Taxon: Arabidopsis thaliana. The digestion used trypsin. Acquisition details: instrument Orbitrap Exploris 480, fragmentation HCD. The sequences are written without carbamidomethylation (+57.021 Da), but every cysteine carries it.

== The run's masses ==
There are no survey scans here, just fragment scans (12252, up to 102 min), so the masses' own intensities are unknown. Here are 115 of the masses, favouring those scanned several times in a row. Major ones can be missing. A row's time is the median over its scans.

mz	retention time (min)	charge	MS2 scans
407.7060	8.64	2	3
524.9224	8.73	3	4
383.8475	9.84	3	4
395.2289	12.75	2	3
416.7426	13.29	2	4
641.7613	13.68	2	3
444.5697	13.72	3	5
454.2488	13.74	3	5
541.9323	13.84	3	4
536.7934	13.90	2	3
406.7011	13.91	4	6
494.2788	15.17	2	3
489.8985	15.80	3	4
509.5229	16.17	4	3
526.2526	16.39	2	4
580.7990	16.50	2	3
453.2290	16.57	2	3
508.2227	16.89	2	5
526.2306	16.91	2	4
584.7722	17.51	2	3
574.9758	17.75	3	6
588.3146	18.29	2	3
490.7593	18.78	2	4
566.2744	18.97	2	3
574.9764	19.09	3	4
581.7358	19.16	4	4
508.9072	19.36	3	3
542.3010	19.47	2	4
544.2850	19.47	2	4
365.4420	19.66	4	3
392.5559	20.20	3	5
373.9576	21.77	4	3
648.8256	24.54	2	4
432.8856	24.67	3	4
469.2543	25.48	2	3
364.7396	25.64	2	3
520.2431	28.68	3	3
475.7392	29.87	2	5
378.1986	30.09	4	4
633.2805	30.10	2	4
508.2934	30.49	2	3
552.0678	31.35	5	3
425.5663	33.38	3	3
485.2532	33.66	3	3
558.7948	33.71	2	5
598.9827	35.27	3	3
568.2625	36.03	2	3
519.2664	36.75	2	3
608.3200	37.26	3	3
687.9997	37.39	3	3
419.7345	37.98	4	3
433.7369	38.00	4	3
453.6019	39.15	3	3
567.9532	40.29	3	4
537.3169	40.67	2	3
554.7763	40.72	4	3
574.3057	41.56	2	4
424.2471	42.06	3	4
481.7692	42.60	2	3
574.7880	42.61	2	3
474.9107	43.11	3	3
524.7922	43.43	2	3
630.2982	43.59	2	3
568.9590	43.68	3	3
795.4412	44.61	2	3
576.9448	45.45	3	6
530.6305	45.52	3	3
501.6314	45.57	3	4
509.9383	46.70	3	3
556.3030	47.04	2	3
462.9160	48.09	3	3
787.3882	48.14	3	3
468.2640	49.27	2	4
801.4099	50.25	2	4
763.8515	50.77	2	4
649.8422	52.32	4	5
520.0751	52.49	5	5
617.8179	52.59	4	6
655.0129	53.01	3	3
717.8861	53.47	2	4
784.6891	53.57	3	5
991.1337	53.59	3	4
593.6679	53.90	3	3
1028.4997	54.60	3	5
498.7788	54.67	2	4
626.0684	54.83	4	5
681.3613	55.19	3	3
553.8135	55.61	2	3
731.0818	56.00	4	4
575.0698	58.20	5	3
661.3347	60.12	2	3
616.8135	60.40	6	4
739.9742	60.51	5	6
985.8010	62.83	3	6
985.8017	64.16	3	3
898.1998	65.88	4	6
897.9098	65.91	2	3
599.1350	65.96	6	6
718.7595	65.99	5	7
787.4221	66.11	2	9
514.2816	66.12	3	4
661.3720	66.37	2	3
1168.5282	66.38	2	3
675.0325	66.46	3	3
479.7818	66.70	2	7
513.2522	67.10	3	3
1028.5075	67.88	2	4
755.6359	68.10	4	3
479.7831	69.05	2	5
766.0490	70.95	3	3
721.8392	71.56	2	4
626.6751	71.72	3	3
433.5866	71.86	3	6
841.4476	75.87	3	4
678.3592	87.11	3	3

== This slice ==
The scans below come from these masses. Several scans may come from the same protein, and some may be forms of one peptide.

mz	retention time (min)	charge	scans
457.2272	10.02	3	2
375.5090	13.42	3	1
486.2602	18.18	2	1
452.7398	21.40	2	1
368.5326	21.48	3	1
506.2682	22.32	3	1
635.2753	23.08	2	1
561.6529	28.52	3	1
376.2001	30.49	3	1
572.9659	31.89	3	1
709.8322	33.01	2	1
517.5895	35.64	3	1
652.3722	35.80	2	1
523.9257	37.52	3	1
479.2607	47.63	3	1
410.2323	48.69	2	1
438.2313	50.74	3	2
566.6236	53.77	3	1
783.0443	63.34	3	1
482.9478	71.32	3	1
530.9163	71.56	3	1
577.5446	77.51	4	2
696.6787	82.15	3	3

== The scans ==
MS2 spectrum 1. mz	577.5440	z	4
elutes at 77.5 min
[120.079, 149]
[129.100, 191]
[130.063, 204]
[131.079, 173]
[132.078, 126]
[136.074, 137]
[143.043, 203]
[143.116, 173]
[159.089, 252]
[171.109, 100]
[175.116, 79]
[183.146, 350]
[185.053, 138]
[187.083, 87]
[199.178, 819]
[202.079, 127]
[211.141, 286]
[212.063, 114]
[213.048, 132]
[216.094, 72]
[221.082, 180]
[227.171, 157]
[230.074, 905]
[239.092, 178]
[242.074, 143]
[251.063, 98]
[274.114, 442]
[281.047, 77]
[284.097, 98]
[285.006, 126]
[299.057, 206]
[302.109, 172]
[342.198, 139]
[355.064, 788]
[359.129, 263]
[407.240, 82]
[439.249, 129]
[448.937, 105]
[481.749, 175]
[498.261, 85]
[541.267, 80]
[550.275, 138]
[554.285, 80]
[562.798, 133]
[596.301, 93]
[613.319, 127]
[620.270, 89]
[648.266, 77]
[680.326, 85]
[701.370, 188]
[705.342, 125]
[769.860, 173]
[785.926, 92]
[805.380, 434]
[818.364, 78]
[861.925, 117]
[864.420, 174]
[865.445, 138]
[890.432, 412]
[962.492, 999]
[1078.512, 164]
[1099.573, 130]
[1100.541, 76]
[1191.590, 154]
Fragment assignments: 175.116 (y1 +R) | 680.326 (y5) | 865.445 (y7 +GK) | 962.492 (y8 +P) | 481.749 (y8^2) | 550.275 (y9^2 +H) | 705.342 (y11^2 +FY) | 769.860 (y12^2 +E) | 805.380 (y13^2 +A) | 861.925 (y14^2 +L) | 890.432 (y15^2 +G) | 227.171 (b2 +LI) | 342.198 (b3 +D) | 541.267 (y9-H2O^2) | 199.178 (a2) | 359.129 (DWG internal) | 120.079 (imm(F)) | 136.074 (imm(Y)) | 159.089 (imm(W))
Sequence: LIDWGLAEFYHPGKEYNVR
Probability: 0.99
Source protein: Casein kinase II subunit alpha-2 (CKA2, Q08466) (or a close relative)

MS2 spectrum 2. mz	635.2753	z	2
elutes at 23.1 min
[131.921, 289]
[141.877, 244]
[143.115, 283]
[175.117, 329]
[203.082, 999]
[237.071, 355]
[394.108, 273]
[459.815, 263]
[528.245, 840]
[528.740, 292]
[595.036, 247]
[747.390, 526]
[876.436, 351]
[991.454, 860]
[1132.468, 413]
Fragment assignments: 175.117 (y1 +R) | 747.390 (y6) | 876.436 (y7 +E) | 991.454 (y8 +D) | 394.108 (b3 +M(ox)MD)
Sequence: M(ox)MDETQETLR
Probability: 0.60
Close rivals: MM(ox)DETQETLR (prob. 0.30)
Source protein: non-specific serine/threonine protein kinase (PPK2, Q9FK52)

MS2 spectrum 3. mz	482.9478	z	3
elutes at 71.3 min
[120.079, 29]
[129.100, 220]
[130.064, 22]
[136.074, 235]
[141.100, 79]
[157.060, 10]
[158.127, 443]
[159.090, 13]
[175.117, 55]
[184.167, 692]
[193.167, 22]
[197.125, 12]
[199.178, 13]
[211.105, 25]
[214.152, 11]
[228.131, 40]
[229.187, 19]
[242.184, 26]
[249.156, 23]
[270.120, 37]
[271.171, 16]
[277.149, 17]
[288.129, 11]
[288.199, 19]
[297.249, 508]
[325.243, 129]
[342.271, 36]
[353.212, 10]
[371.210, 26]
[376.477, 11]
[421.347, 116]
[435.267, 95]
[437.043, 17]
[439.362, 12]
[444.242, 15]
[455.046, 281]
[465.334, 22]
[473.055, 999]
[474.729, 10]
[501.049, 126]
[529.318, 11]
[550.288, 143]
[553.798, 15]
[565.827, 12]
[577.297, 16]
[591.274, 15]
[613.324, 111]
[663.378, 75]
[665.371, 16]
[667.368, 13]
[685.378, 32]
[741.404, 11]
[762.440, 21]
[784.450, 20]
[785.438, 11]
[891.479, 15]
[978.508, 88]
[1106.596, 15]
Fragment assignments: 175.117 (y1 +R) | 288.199 (y2 +I) | 435.267 (y3 +F) | 550.288 (y4 +D) | 663.378 (y5 +L) | 762.440 (y6 +V) | 891.479 (y7 +E) | 978.508 (y8 +S) | 1106.596 (y9 +K) | 553.798 (y9^2) | 228.131 (b2 +VQ) | 685.378 (b6) | 784.450 (b7 +V) | 271.171 (y2-NH3) | 665.371 (y11-H2O^2) | 211.105 (b2-NH3) | 667.368 (b6-H2O) | 120.079 (imm(F))
Sequence: VQLKSEVLDFIR
Probability: 0.90
Source protein: 26S proteasome non-ATPase regulatory subunit 6 homolog (RPN7, Q93Y35)

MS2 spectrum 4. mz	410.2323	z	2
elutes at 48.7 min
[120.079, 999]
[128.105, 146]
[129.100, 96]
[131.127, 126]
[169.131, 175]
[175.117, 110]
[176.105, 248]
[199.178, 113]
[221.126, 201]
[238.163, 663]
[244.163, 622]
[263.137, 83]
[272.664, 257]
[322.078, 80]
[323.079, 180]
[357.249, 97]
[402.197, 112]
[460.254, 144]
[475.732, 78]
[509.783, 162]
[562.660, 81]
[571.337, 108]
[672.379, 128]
Fragment assignments: no ion series assigned
Sequence: not identified

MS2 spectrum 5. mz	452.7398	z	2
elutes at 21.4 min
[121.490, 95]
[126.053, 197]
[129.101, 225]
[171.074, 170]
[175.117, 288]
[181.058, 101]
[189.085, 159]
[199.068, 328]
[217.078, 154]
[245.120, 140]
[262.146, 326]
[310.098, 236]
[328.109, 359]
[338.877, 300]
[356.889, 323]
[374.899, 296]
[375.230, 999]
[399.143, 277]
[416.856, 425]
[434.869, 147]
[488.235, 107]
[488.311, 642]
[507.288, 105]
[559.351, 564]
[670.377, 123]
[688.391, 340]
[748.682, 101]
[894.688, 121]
Fragment assignments: 175.117 (y1 +R) | 262.146 (y2 +S) | 375.230 (y3 +L) | 488.311 (y4 +I) | 559.351 (y5 +A) | 688.391 (y6 +E) | 217.078 (b2 +ES) | 245.120 (y2-NH3) | 670.377 (y6-H2O) | 199.068 (b2-H2O) | 328.109 (b3-H2O) | 399.143 (b4-H2O) | 189.085 (a2)
Sequence: ESEAILSR
Probability: 0.99
Source protein: Pentatricopeptide repeat-containing protein At1g74850, chloroplastic (PTAC2, Q9S7Q2)

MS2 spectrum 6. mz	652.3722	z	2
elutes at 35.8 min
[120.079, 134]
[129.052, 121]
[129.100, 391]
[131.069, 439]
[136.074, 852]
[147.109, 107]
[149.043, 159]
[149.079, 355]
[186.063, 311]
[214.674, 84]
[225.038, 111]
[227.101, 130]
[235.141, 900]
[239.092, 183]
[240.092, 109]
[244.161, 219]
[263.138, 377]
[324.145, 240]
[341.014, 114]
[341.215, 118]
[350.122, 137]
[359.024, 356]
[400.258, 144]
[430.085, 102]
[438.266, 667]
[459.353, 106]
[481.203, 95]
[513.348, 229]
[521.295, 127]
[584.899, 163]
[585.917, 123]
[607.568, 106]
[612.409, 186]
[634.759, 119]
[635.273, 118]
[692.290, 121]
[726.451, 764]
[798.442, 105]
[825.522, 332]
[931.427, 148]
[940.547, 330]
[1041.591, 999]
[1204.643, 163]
Fragment assignments: 147.109 (y1 +K) | 244.161 (y2 +P) | 400.258 (y3 +R) | 513.348 (y4 +I) | 612.409 (y5 +V) | 726.451 (y6 +N) | 825.522 (y7 +V) | 940.547 (y8 +D) | 1041.591 (y9 +T) | 521.295 (y9^2) | 1204.643 (y10 +Y) | 263.138 (b2 +VY) | 129.100 (y1-H2O) | 235.141 (a2) | 136.074 (imm(Y))
Sequence: VYTDVNVIRPK
Probability: 0.99
Source protein: Casein kinase II subunit alpha-2 (CKA2, Q08466)

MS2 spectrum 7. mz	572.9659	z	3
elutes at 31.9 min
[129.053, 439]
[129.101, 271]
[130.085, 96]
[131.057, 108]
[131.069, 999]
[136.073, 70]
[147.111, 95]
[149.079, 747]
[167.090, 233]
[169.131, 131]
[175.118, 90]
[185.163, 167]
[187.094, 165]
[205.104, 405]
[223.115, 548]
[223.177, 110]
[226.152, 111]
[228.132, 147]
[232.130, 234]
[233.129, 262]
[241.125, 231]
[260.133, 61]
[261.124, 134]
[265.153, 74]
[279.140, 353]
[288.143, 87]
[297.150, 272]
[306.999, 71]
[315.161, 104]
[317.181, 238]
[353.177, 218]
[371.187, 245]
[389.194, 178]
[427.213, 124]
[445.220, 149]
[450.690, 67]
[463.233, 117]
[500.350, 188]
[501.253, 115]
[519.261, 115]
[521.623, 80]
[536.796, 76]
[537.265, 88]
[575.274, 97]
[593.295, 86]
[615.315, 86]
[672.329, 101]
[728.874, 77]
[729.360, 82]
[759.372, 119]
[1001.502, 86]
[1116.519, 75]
Fragment assignments: 147.111 (y1 +K) | 500.350 (y4 +PKK) | 615.315 (y10^2) | 728.874 (y12^2 +LN) | 261.124 (b2 +M(ox)L) | 129.101 (y1-H2O) | 130.085 (y1-NH3) | 233.129 (a2)
Sequence: M(ox)LLNLDEDEQPKKK
Probability: 0.90
Source protein: non-specific serine/threonine protein kinase (PPK2, Q9FK52)

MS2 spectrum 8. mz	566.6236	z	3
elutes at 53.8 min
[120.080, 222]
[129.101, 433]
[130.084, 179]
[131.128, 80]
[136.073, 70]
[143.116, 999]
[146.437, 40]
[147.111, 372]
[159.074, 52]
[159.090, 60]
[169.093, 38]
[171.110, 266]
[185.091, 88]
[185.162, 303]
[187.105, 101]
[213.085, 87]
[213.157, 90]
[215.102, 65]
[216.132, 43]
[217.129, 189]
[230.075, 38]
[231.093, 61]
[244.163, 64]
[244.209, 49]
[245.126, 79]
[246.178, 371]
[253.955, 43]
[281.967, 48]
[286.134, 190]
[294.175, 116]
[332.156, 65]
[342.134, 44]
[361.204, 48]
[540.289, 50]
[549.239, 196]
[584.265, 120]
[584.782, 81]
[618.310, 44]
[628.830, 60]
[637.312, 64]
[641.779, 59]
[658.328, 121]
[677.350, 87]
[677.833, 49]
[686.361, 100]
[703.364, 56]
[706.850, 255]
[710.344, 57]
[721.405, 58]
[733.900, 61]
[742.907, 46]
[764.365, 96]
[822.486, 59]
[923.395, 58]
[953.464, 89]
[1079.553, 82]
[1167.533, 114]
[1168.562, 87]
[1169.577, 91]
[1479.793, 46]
Fragment assignments: 147.111 (y1 +K) | 246.178 (y2 +V) | 361.204 (y3 +D) | 710.344 (y5 +WY) | 953.464 (y7 +KD) | 658.328 (y10^2 +FSK) | 706.850 (y11^2 +P) | 764.365 (y12^2 +D) | 171.110 (b2 +AV) | 286.134 (b3 +D) | 129.101 (y1-H2O) | 130.084 (y1-NH3) | 143.116 (a2) | 185.091 (DP-CO internal) | 187.105 (VD-CO internal) | 213.085 (DP internal) | 215.102 (VD internal) | 216.132 (SK internal) | 217.129 (PF-CO internal) | 245.126 (PF internal) | 332.156 (PFS internal) | 703.364 (PFSKKD internal) | 120.080 (imm(F)) | 136.073 (imm(Y)) | 159.090 (imm(W))
Sequence: AVDPFSKKDWYDVK
Probability: 0.99
Source protein: Small ribosomal subunit protein eS1y (RPS3AB, Q42262) (or a close relative)

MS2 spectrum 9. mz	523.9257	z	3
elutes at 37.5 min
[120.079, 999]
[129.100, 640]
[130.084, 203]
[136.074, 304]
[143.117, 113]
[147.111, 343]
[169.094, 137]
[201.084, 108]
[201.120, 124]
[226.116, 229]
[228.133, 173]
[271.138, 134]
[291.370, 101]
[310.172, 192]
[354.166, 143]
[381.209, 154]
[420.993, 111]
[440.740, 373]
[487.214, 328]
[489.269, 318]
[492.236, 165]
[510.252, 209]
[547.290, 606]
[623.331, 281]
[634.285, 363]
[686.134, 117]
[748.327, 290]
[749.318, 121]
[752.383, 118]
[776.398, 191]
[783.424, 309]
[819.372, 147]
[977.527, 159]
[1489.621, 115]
Fragment assignments: 147.111 (y1 +K) | 310.172 (y2 +Y) | 381.209 (y3 +A) | 510.252 (y4 +E) | 623.331 (y5 +I) | 487.214 (b4) | 634.285 (b5 +F) | 748.327 (b6 +N) | 129.100 (y1-H2O) | 130.084 (y1-NH3) | 492.236 (y4-H2O) | 201.084 (EA internal) | 120.079 (imm(F)) | 136.074 (imm(Y))
Sequence: NRDTFNAQIEAYK
Probability: 0.99
Source protein: Pentatricopeptide repeat-containing protein At1g74850, chloroplastic (PTAC2, Q9S7Q2)

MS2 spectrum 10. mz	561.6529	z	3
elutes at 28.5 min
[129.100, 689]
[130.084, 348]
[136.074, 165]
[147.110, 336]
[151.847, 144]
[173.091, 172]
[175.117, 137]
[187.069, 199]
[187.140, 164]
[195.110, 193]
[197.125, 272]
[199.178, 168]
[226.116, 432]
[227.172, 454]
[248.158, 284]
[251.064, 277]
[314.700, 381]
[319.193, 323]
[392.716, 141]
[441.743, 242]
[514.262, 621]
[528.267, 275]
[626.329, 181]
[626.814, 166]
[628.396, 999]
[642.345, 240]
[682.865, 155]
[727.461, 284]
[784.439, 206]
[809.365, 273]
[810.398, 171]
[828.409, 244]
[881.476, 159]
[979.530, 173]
Fragment assignments: 147.110 (y1 +K) | 248.158 (y2 +T) | 319.193 (y3 +A) | 628.396 (y6 +PVI) | 314.700 (y6^2) | 727.461 (y7 +V) | 514.262 (b4) | 642.345 (b5 +K) | 828.409 (b7 +GE) | 528.267 (b9^2 +QV) | 626.329 (b11^2 +PV) | 682.865 (b12^2 +I) | 129.100 (y1-H2O) | 130.084 (y1-NH3) | 810.398 (b7-H2O) | 173.091 (AT internal) | 187.069 (GE internal) | 197.125 (VP internal)
Sequence: ERVEKGEQVPVIATK
Probability: 0.99
Source protein: Magnesium-chelatase subunit ChlI-1, chloroplastic (CHLI1, P16127)

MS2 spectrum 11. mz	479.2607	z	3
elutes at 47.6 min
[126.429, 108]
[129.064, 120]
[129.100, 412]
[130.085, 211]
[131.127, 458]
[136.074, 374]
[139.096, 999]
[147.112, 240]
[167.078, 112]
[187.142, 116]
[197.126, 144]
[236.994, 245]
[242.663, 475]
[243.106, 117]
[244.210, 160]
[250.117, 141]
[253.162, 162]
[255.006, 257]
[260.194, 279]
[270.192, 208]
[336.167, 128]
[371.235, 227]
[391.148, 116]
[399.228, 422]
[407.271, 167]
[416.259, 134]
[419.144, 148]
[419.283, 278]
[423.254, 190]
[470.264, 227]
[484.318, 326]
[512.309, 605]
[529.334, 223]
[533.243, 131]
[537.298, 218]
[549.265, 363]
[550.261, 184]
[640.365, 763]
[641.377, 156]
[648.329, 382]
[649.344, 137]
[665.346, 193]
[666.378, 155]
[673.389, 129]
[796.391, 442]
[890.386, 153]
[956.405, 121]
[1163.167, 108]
Fragment assignments: 147.112 (y1 +K) | 260.194 (y2 +L) | 423.254 (y3 +Y) | 537.298 (y4 +N) | 665.346 (y5 +Q) | 796.391 (y6 +M) | 270.192 (b2 +LR) | 399.228 (b3 +E) | 512.309 (b4 +I) | 640.365 (b5 +Q) | 129.100 (y1-H2O) | 130.085 (y1-NH3) | 648.329 (y5-NH3) | 253.162 (b2-NH3) | 371.235 (a3) | 484.318 (a4) | 136.074 (imm(Y))
Sequence: LREIQMQNYLK
Probability: 0.99
Source protein: Protein MET1, chloroplastic (MET1, Q94BS2)

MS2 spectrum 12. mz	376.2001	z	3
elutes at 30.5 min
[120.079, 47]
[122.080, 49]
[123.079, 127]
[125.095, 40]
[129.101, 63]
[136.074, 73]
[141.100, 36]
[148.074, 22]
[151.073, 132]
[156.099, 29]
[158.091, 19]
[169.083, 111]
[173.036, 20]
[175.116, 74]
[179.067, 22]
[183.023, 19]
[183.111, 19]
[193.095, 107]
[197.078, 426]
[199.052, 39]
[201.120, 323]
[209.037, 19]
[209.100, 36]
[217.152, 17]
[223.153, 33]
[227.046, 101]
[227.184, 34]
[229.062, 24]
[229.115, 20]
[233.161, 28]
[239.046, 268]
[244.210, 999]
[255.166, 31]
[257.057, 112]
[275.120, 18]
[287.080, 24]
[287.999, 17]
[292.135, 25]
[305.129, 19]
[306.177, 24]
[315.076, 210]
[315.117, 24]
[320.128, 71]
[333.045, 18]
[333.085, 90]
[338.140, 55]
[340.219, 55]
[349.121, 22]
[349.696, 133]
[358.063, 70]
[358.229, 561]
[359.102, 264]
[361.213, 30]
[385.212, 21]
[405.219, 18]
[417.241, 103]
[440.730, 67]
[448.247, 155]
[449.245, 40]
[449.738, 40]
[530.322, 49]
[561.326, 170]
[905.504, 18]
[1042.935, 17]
Fragment assignments: 175.116 (y1 +R) | 361.213 (y3 +SV) | 448.247 (y4 +S) | 561.326 (y5 +I) | 349.696 (y6^2 +H) | 385.212 (y7^2 +A) | 449.738 (y8^2 +E) | 229.115 (b2 +DI) | 158.091 (y1-NH3) | 440.730 (y8-H2O^2) | 201.120 (a2)
Sequence: DIEAHISSVR
Probability: 0.99
Source protein: Protein ROOT HAIR DEFECTIVE 3 (RHD3, P93042) (or a close relative)

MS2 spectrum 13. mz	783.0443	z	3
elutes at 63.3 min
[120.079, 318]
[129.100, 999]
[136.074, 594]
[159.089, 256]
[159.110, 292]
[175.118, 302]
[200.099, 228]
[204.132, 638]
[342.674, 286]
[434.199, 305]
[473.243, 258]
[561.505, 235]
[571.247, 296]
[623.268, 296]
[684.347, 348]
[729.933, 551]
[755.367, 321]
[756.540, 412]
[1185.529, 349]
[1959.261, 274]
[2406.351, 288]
Fragment assignments: 175.118 (y1 +R) | 434.199 (y4 +SGD) | 571.247 (y5 +H) | 684.347 (y6 +L) | 342.674 (y6^2) | 755.367 (y7 +A) | 1185.529 (y11) | 136.074 (imm(Y))
Sequence: YSSPSQAQSLIEETAALHSGDR
Probability: 0.90
Source protein: ARM repeat superfamily protein (At2g26780, F4IVJ8)

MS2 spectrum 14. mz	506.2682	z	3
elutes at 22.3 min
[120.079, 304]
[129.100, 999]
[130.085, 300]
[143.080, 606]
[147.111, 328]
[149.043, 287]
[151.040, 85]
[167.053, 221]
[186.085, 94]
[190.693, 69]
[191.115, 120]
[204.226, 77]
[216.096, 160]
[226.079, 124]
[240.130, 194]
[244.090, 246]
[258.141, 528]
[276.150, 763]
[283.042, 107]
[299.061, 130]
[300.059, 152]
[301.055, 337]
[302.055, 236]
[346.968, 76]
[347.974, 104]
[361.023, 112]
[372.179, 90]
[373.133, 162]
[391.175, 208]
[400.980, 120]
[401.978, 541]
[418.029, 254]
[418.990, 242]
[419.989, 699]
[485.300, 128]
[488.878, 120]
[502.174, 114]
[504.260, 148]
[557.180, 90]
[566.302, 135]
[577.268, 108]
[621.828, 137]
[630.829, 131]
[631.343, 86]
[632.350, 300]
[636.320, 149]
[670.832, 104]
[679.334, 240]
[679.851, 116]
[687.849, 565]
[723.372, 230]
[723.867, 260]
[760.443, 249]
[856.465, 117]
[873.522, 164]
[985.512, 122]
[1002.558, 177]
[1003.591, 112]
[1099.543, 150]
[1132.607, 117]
Fragment assignments: 147.111 (y1 +K) | 276.150 (y2 +E) | 391.175 (y3 +D) | 504.260 (y4 +L) | 632.350 (y5 +K) | 760.443 (y6 +K) | 873.522 (y7 +L) | 1002.558 (y8 +E) | 566.302 (y9^2 +E) | 630.829 (y10^2 +E) | 687.849 (y11^2 +N) | 723.372 (y12^2 +A) | 143.080 (b2 +AA) | 129.100 (y1-H2O) | 130.085 (y1-NH3) | 258.141 (y2-H2O) | 621.828 (y10-H2O^2) | 679.334 (y11-NH3^2) | 373.133 (NEE internal) | 485.300 (KKLD internal) | 502.174 (NEEE internal) | 723.867 (y12^2 M+1)
Sequence: AANEEELKKLDEK
Probability: 0.99
Source protein: 26S proteasome non-ATPase regulatory subunit 6 homolog (RPN7, Q93Y35)

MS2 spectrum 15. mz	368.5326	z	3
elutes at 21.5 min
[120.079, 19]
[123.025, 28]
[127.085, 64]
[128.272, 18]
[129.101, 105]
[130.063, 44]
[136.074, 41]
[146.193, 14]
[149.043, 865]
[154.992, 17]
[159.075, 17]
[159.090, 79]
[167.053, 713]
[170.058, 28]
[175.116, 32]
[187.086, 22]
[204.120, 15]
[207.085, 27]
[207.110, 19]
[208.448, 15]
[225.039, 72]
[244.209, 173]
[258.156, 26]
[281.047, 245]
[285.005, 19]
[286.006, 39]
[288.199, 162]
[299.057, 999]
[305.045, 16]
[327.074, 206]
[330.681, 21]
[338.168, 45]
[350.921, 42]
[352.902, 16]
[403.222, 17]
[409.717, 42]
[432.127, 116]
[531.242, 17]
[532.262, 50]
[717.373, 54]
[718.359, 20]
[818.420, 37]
Fragment assignments: 175.116 (y1 +R) | 288.199 (y2 +I) | 403.222 (y3 +D) | 532.262 (y4 +E) | 330.681 (y5^2 +K) | 717.373 (y6 +G) | 818.420 (y7 +T) | 409.717 (y7^2) | 258.156 (a2) | 159.090 (imm(W))
Sequence: VWTGKEDIR
Probability: 0.80
Close rivals: VWTGKEDLR (prob. 0.10)
Source protein: Protein ROOT HAIR DEFECTIVE 3 (RHD3, P93042) (or a close relative)

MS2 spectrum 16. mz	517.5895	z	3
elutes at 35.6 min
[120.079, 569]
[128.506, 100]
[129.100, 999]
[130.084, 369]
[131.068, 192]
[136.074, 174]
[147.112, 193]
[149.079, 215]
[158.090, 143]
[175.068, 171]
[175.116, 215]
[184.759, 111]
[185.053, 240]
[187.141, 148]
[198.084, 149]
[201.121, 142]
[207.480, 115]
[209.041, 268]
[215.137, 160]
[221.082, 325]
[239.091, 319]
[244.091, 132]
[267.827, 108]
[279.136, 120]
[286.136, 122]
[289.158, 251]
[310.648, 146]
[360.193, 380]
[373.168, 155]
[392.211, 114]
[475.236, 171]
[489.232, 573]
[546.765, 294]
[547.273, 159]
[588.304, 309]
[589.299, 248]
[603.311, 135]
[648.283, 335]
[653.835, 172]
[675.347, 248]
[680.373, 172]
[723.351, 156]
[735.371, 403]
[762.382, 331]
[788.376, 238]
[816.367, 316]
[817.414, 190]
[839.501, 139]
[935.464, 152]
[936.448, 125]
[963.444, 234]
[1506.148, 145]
Fragment assignments: 175.116 (y1 +R) | 289.158 (y3 +GG) | 360.193 (y4 +A) | 489.232 (y5 +E) | 588.304 (y6 +V) | 735.371 (y7 +F) | 648.283 (b5) | 373.168 (b6^2 +P) | 816.367 (b7 +A) | 963.444 (b8 +F) | 158.090 (y1-NH3) | 286.136 (y6-NH3^2) | 788.376 (a7) | 120.079 (imm(F)) | 136.074 (imm(Y))
Sequence: AYRPCPAFVEAGGR
Probability: 0.99
Source protein: hypothetical protein (AT9943_LOCUS21057, A0A7G2FHN1)

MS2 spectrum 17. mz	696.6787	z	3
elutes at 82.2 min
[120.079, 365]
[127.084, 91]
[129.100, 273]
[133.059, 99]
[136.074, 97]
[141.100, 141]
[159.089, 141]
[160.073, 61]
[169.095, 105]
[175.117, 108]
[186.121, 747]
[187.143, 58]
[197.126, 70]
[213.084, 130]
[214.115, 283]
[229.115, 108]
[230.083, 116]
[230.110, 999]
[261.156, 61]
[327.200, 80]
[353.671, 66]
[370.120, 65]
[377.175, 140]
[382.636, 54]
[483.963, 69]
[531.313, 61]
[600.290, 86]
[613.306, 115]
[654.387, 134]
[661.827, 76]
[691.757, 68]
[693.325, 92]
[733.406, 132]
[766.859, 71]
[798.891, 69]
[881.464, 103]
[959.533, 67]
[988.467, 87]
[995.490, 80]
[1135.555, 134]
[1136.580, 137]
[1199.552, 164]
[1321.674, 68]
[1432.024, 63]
Fragment assignments: 175.117 (y1 +R) | 531.313 (y4 +DKL) | 733.406 (y6 +TT) | 995.490 (y8 +DF) | 1199.552 (y10 +GM(ox)) | 600.290 (y10^2) | 693.325 (y11^2 +W) | 766.859 (y12^2 +F) | 214.115 (b2 +NV) | 327.200 (b3 +L) | 186.121 (a2) | 377.175 (TQF internal) | 120.079 (imm(F)) | 159.089 (imm(W))
Sequence: NVLTQFWGM(ox)DFTTDKLR
Probability: 0.90
Source protein: Small ribosomal subunit protein eS1y (RPS3AB, Q42262)

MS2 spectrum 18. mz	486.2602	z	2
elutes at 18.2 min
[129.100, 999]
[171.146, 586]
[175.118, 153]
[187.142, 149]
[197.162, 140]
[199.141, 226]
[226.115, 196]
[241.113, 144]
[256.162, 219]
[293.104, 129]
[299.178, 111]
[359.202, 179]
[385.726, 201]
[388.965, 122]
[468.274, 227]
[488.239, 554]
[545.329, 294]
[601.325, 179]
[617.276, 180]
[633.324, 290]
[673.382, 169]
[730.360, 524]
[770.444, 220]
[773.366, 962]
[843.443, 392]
Fragment assignments: 175.118 (y1 +R) | 488.239 (y4 +PSE) | 617.276 (y5 +E) | 773.366 (y7 +GV) | 199.141 (b2 +VV) | 256.162 (b3 +G) | 171.146 (a2)
Sequence: VVGVEPSER
Probability: 0.80
Source protein: S-sulfo-L-cysteine synthase (O-acetyl-L-serine-dependent), chloroplastic (CS26, O22682), if the peptide is right

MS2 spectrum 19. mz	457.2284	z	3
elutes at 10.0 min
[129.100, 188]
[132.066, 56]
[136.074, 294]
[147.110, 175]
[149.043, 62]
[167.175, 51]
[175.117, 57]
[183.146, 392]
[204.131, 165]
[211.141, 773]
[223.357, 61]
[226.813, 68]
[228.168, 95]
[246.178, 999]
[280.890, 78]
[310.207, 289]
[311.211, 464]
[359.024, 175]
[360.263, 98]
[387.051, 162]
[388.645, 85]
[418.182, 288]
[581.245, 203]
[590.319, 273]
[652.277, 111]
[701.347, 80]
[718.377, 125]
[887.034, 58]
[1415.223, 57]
Fragment assignments: 175.117 (y1 +R) | 590.319 (y5) | 718.377 (y6 +Q) | 418.182 (b3 +RTC) | 581.245 (b4 +Y) | 652.277 (b5 +A) | 701.347 (y6-NH3) | 136.074 (imm(Y))
Sequence: RTCYAQSSQIR
Probability: 0.99
Source protein: Small ribosomal subunit protein eS1y (RPS3AB, Q42262) (or a close relative)

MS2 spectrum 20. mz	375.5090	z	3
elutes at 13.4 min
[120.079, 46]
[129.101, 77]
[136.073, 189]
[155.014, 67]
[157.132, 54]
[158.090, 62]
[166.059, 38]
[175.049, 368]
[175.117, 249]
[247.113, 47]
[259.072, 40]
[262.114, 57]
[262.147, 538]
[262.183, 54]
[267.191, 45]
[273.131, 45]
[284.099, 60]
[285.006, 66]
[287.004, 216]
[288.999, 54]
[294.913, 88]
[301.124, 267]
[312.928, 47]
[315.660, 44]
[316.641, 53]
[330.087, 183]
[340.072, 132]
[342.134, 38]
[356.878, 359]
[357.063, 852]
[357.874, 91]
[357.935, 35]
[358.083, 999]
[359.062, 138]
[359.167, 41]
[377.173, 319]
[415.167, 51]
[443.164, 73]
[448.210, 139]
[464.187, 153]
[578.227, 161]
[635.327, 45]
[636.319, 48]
Fragment assignments: 175.117 (y1 +R) | 262.147 (y2 +S) | 377.173 (y3 +D) | 448.210 (y4 +A) | 301.124 (b2 +YH) | 464.187 (b3 +Y) | 578.227 (b4 +N) | 158.090 (y1-NH3) | 359.167 (y3-H2O) | 273.131 (a2) | 415.167 (HYN internal) | 136.073 (imm(Y))
Sequence: YHYNVADSR
Probability: 0.99
Source protein: non-specific serine/threonine protein kinase (PPK2, Q9FK52)

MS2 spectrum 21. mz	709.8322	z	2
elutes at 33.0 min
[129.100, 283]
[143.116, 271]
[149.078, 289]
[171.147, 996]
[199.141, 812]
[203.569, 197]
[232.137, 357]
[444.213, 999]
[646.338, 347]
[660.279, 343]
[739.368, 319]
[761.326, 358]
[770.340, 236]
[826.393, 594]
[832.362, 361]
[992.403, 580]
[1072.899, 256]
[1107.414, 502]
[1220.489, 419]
Fragment assignments: 232.137 (y2 +GR) | 444.213 (y4 +PD) | 992.403 (y9) | 199.141 (b2 +VV) | 171.147 (a2)
Sequence: VVIDCATTDPDGR
Probability: 0.90
Source protein: ATP-citrate synthase alpha chain protein 3 (ACLA-3, O80526)

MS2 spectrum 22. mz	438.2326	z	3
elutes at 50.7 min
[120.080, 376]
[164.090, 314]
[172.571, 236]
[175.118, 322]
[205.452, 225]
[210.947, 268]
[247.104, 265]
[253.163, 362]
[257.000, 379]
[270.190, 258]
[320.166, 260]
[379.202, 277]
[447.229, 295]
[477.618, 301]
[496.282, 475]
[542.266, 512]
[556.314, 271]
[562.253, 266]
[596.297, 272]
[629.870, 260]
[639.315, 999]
Fragment assignments: 175.118 (y1 +R) | 379.202 (y3 +GF) | 542.266 (y4 +Y) | 639.315 (y5 +P) | 320.166 (y5^2) | 447.229 (b4) | 120.080 (imm(F))
Sequence: NKFGNLPYGFR
Probability: 0.99
Source protein: Protein REDUCED CHLOROPLAST COVERAGE 1 (REC1, F4HS99) (or a close relative)

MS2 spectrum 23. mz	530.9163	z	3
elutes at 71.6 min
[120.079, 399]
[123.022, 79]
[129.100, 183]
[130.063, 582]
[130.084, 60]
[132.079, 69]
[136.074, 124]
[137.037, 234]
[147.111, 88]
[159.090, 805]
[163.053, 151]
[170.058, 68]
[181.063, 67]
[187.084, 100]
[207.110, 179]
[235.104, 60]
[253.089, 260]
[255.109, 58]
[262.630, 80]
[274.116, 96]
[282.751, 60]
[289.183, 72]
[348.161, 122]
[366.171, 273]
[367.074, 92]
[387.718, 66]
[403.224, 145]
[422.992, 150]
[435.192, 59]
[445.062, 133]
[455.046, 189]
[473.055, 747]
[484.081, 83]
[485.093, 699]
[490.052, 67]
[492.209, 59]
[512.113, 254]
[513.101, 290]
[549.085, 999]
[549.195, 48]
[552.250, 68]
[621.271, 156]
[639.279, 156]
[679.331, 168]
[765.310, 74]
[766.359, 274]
Fragment assignments: 147.111 (y1 +K) | 289.183 (y3 +AA) | 403.224 (y4 +N) | 679.331 (y6 +FE) | 766.359 (y7 +S) | 253.089 (b2 +HD) | 366.171 (b3 +I) | 552.250 (b4 +W) | 639.279 (b5 +S) | 129.100 (y1-H2O) | 130.084 (y1-NH3) | 348.161 (b3-H2O) | 621.271 (b5-H2O) | 120.079 (imm(F)) | 159.090 (imm(W))
Sequence: HDIWSWSFENAAK
Probability: 0.99
Source protein: Lectin-like protein At3g16530 (At3g16530, Q9LK72)

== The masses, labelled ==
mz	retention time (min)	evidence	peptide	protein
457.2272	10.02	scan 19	RTCYAQSSQIR	RPS3AB (or a close relative)
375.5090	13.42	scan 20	YHYNVADSR	PPK2
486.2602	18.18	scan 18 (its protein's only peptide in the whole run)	VVGVEPSER (uncertain)	CS26, if the peptide is right (rests on one peptide)
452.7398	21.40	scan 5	ESEAILSR	PTAC2
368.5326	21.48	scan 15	VWTGKEDIR (I or L uncertain)	RHD3 (or a close relative)
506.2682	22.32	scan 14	AANEEELKKLDEK	RPN7
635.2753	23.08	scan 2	M(ox)MDETQETLR (site uncertain)	PPK2
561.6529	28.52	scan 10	ERVEKGEQVPVIATK	CHLI1
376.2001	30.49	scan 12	DIEAHISSVR	RHD3 (or a close relative)
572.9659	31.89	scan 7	M(ox)LLNLDEDEQPKKK	PPK2
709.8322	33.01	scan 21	VVIDCATTDPDGR	ACLA-3
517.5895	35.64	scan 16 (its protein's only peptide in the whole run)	AYRPCPAFVEAGGR	hypothetical protein (A0A7G2FHN1) (rests on one peptide)
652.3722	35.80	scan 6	VYTDVNVIRPK	CKA2
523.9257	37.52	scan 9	NRDTFNAQIEAYK	PTAC2
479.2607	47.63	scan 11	LREIQMQNYLK	MET1
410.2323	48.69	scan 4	unlabelled	-
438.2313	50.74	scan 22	NKFGNLPYGFR	REC1 (or a close relative)
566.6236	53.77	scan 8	AVDPFSKKDWYDVK	RPS3AB (or a close relative)
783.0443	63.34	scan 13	YSSPSQAQSLIEETAALHSGDR	ARM repeat superfamily protein (F4IVJ8)
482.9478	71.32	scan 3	VQLKSEVLDFIR	RPN7
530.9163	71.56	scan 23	HDIWSWSFENAAK	At3g16530
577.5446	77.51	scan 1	LIDWGLAEFYHPGKEYNVR	CKA2 (or a close relative)
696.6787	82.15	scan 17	NVLTQFWGM(ox)DFTTDKLR	RPS3AB

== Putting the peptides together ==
- Scans 1 and 6: 2 peptides of Casein kinase II subunit alpha-2 (CKA2, Q08466). These scans cover residues 76-86 and 238-256 of its 403 residues. 1 of the peptides could also come from a close relative.
- Scans 2, 7 and 20: 3 peptides of non-specific serine/threonine protein kinase (PPK2, Q9FK52). These scans cover residues 432-445, 469-477 and 653-662 of its 691 residues.
- Scans 3 and 14: 2 peptides of 26S proteasome non-ATPase regulatory subunit 6 homolog (RPN7, Q93Y35). These scans cover residues 33-44 and 73-85 of its 387 residues.
- Scans 5 and 9: 2 peptides of Pentatricopeptide repeat-containing protein At1g74850, chloroplastic (PTAC2, Q9S7Q2). These scans cover residues 510-517 and 526-538 of its 862 residues.
- Scans 8, 17 and 19: 3 peptides of Small ribosomal subunit protein eS1y (RPS3AB, Q42262). These scans cover residues 20-33, 95-111 and 152-162 of its 262 residues. 2 of the peptides could also come from a close relative.
- Scans 12 and 15: 2 peptides of Protein ROOT HAIR DEFECTIVE 3 (RHD3, P93042). These scans cover residues 437-446 and 561-569 of its 802 residues. Each could also come from a close relative.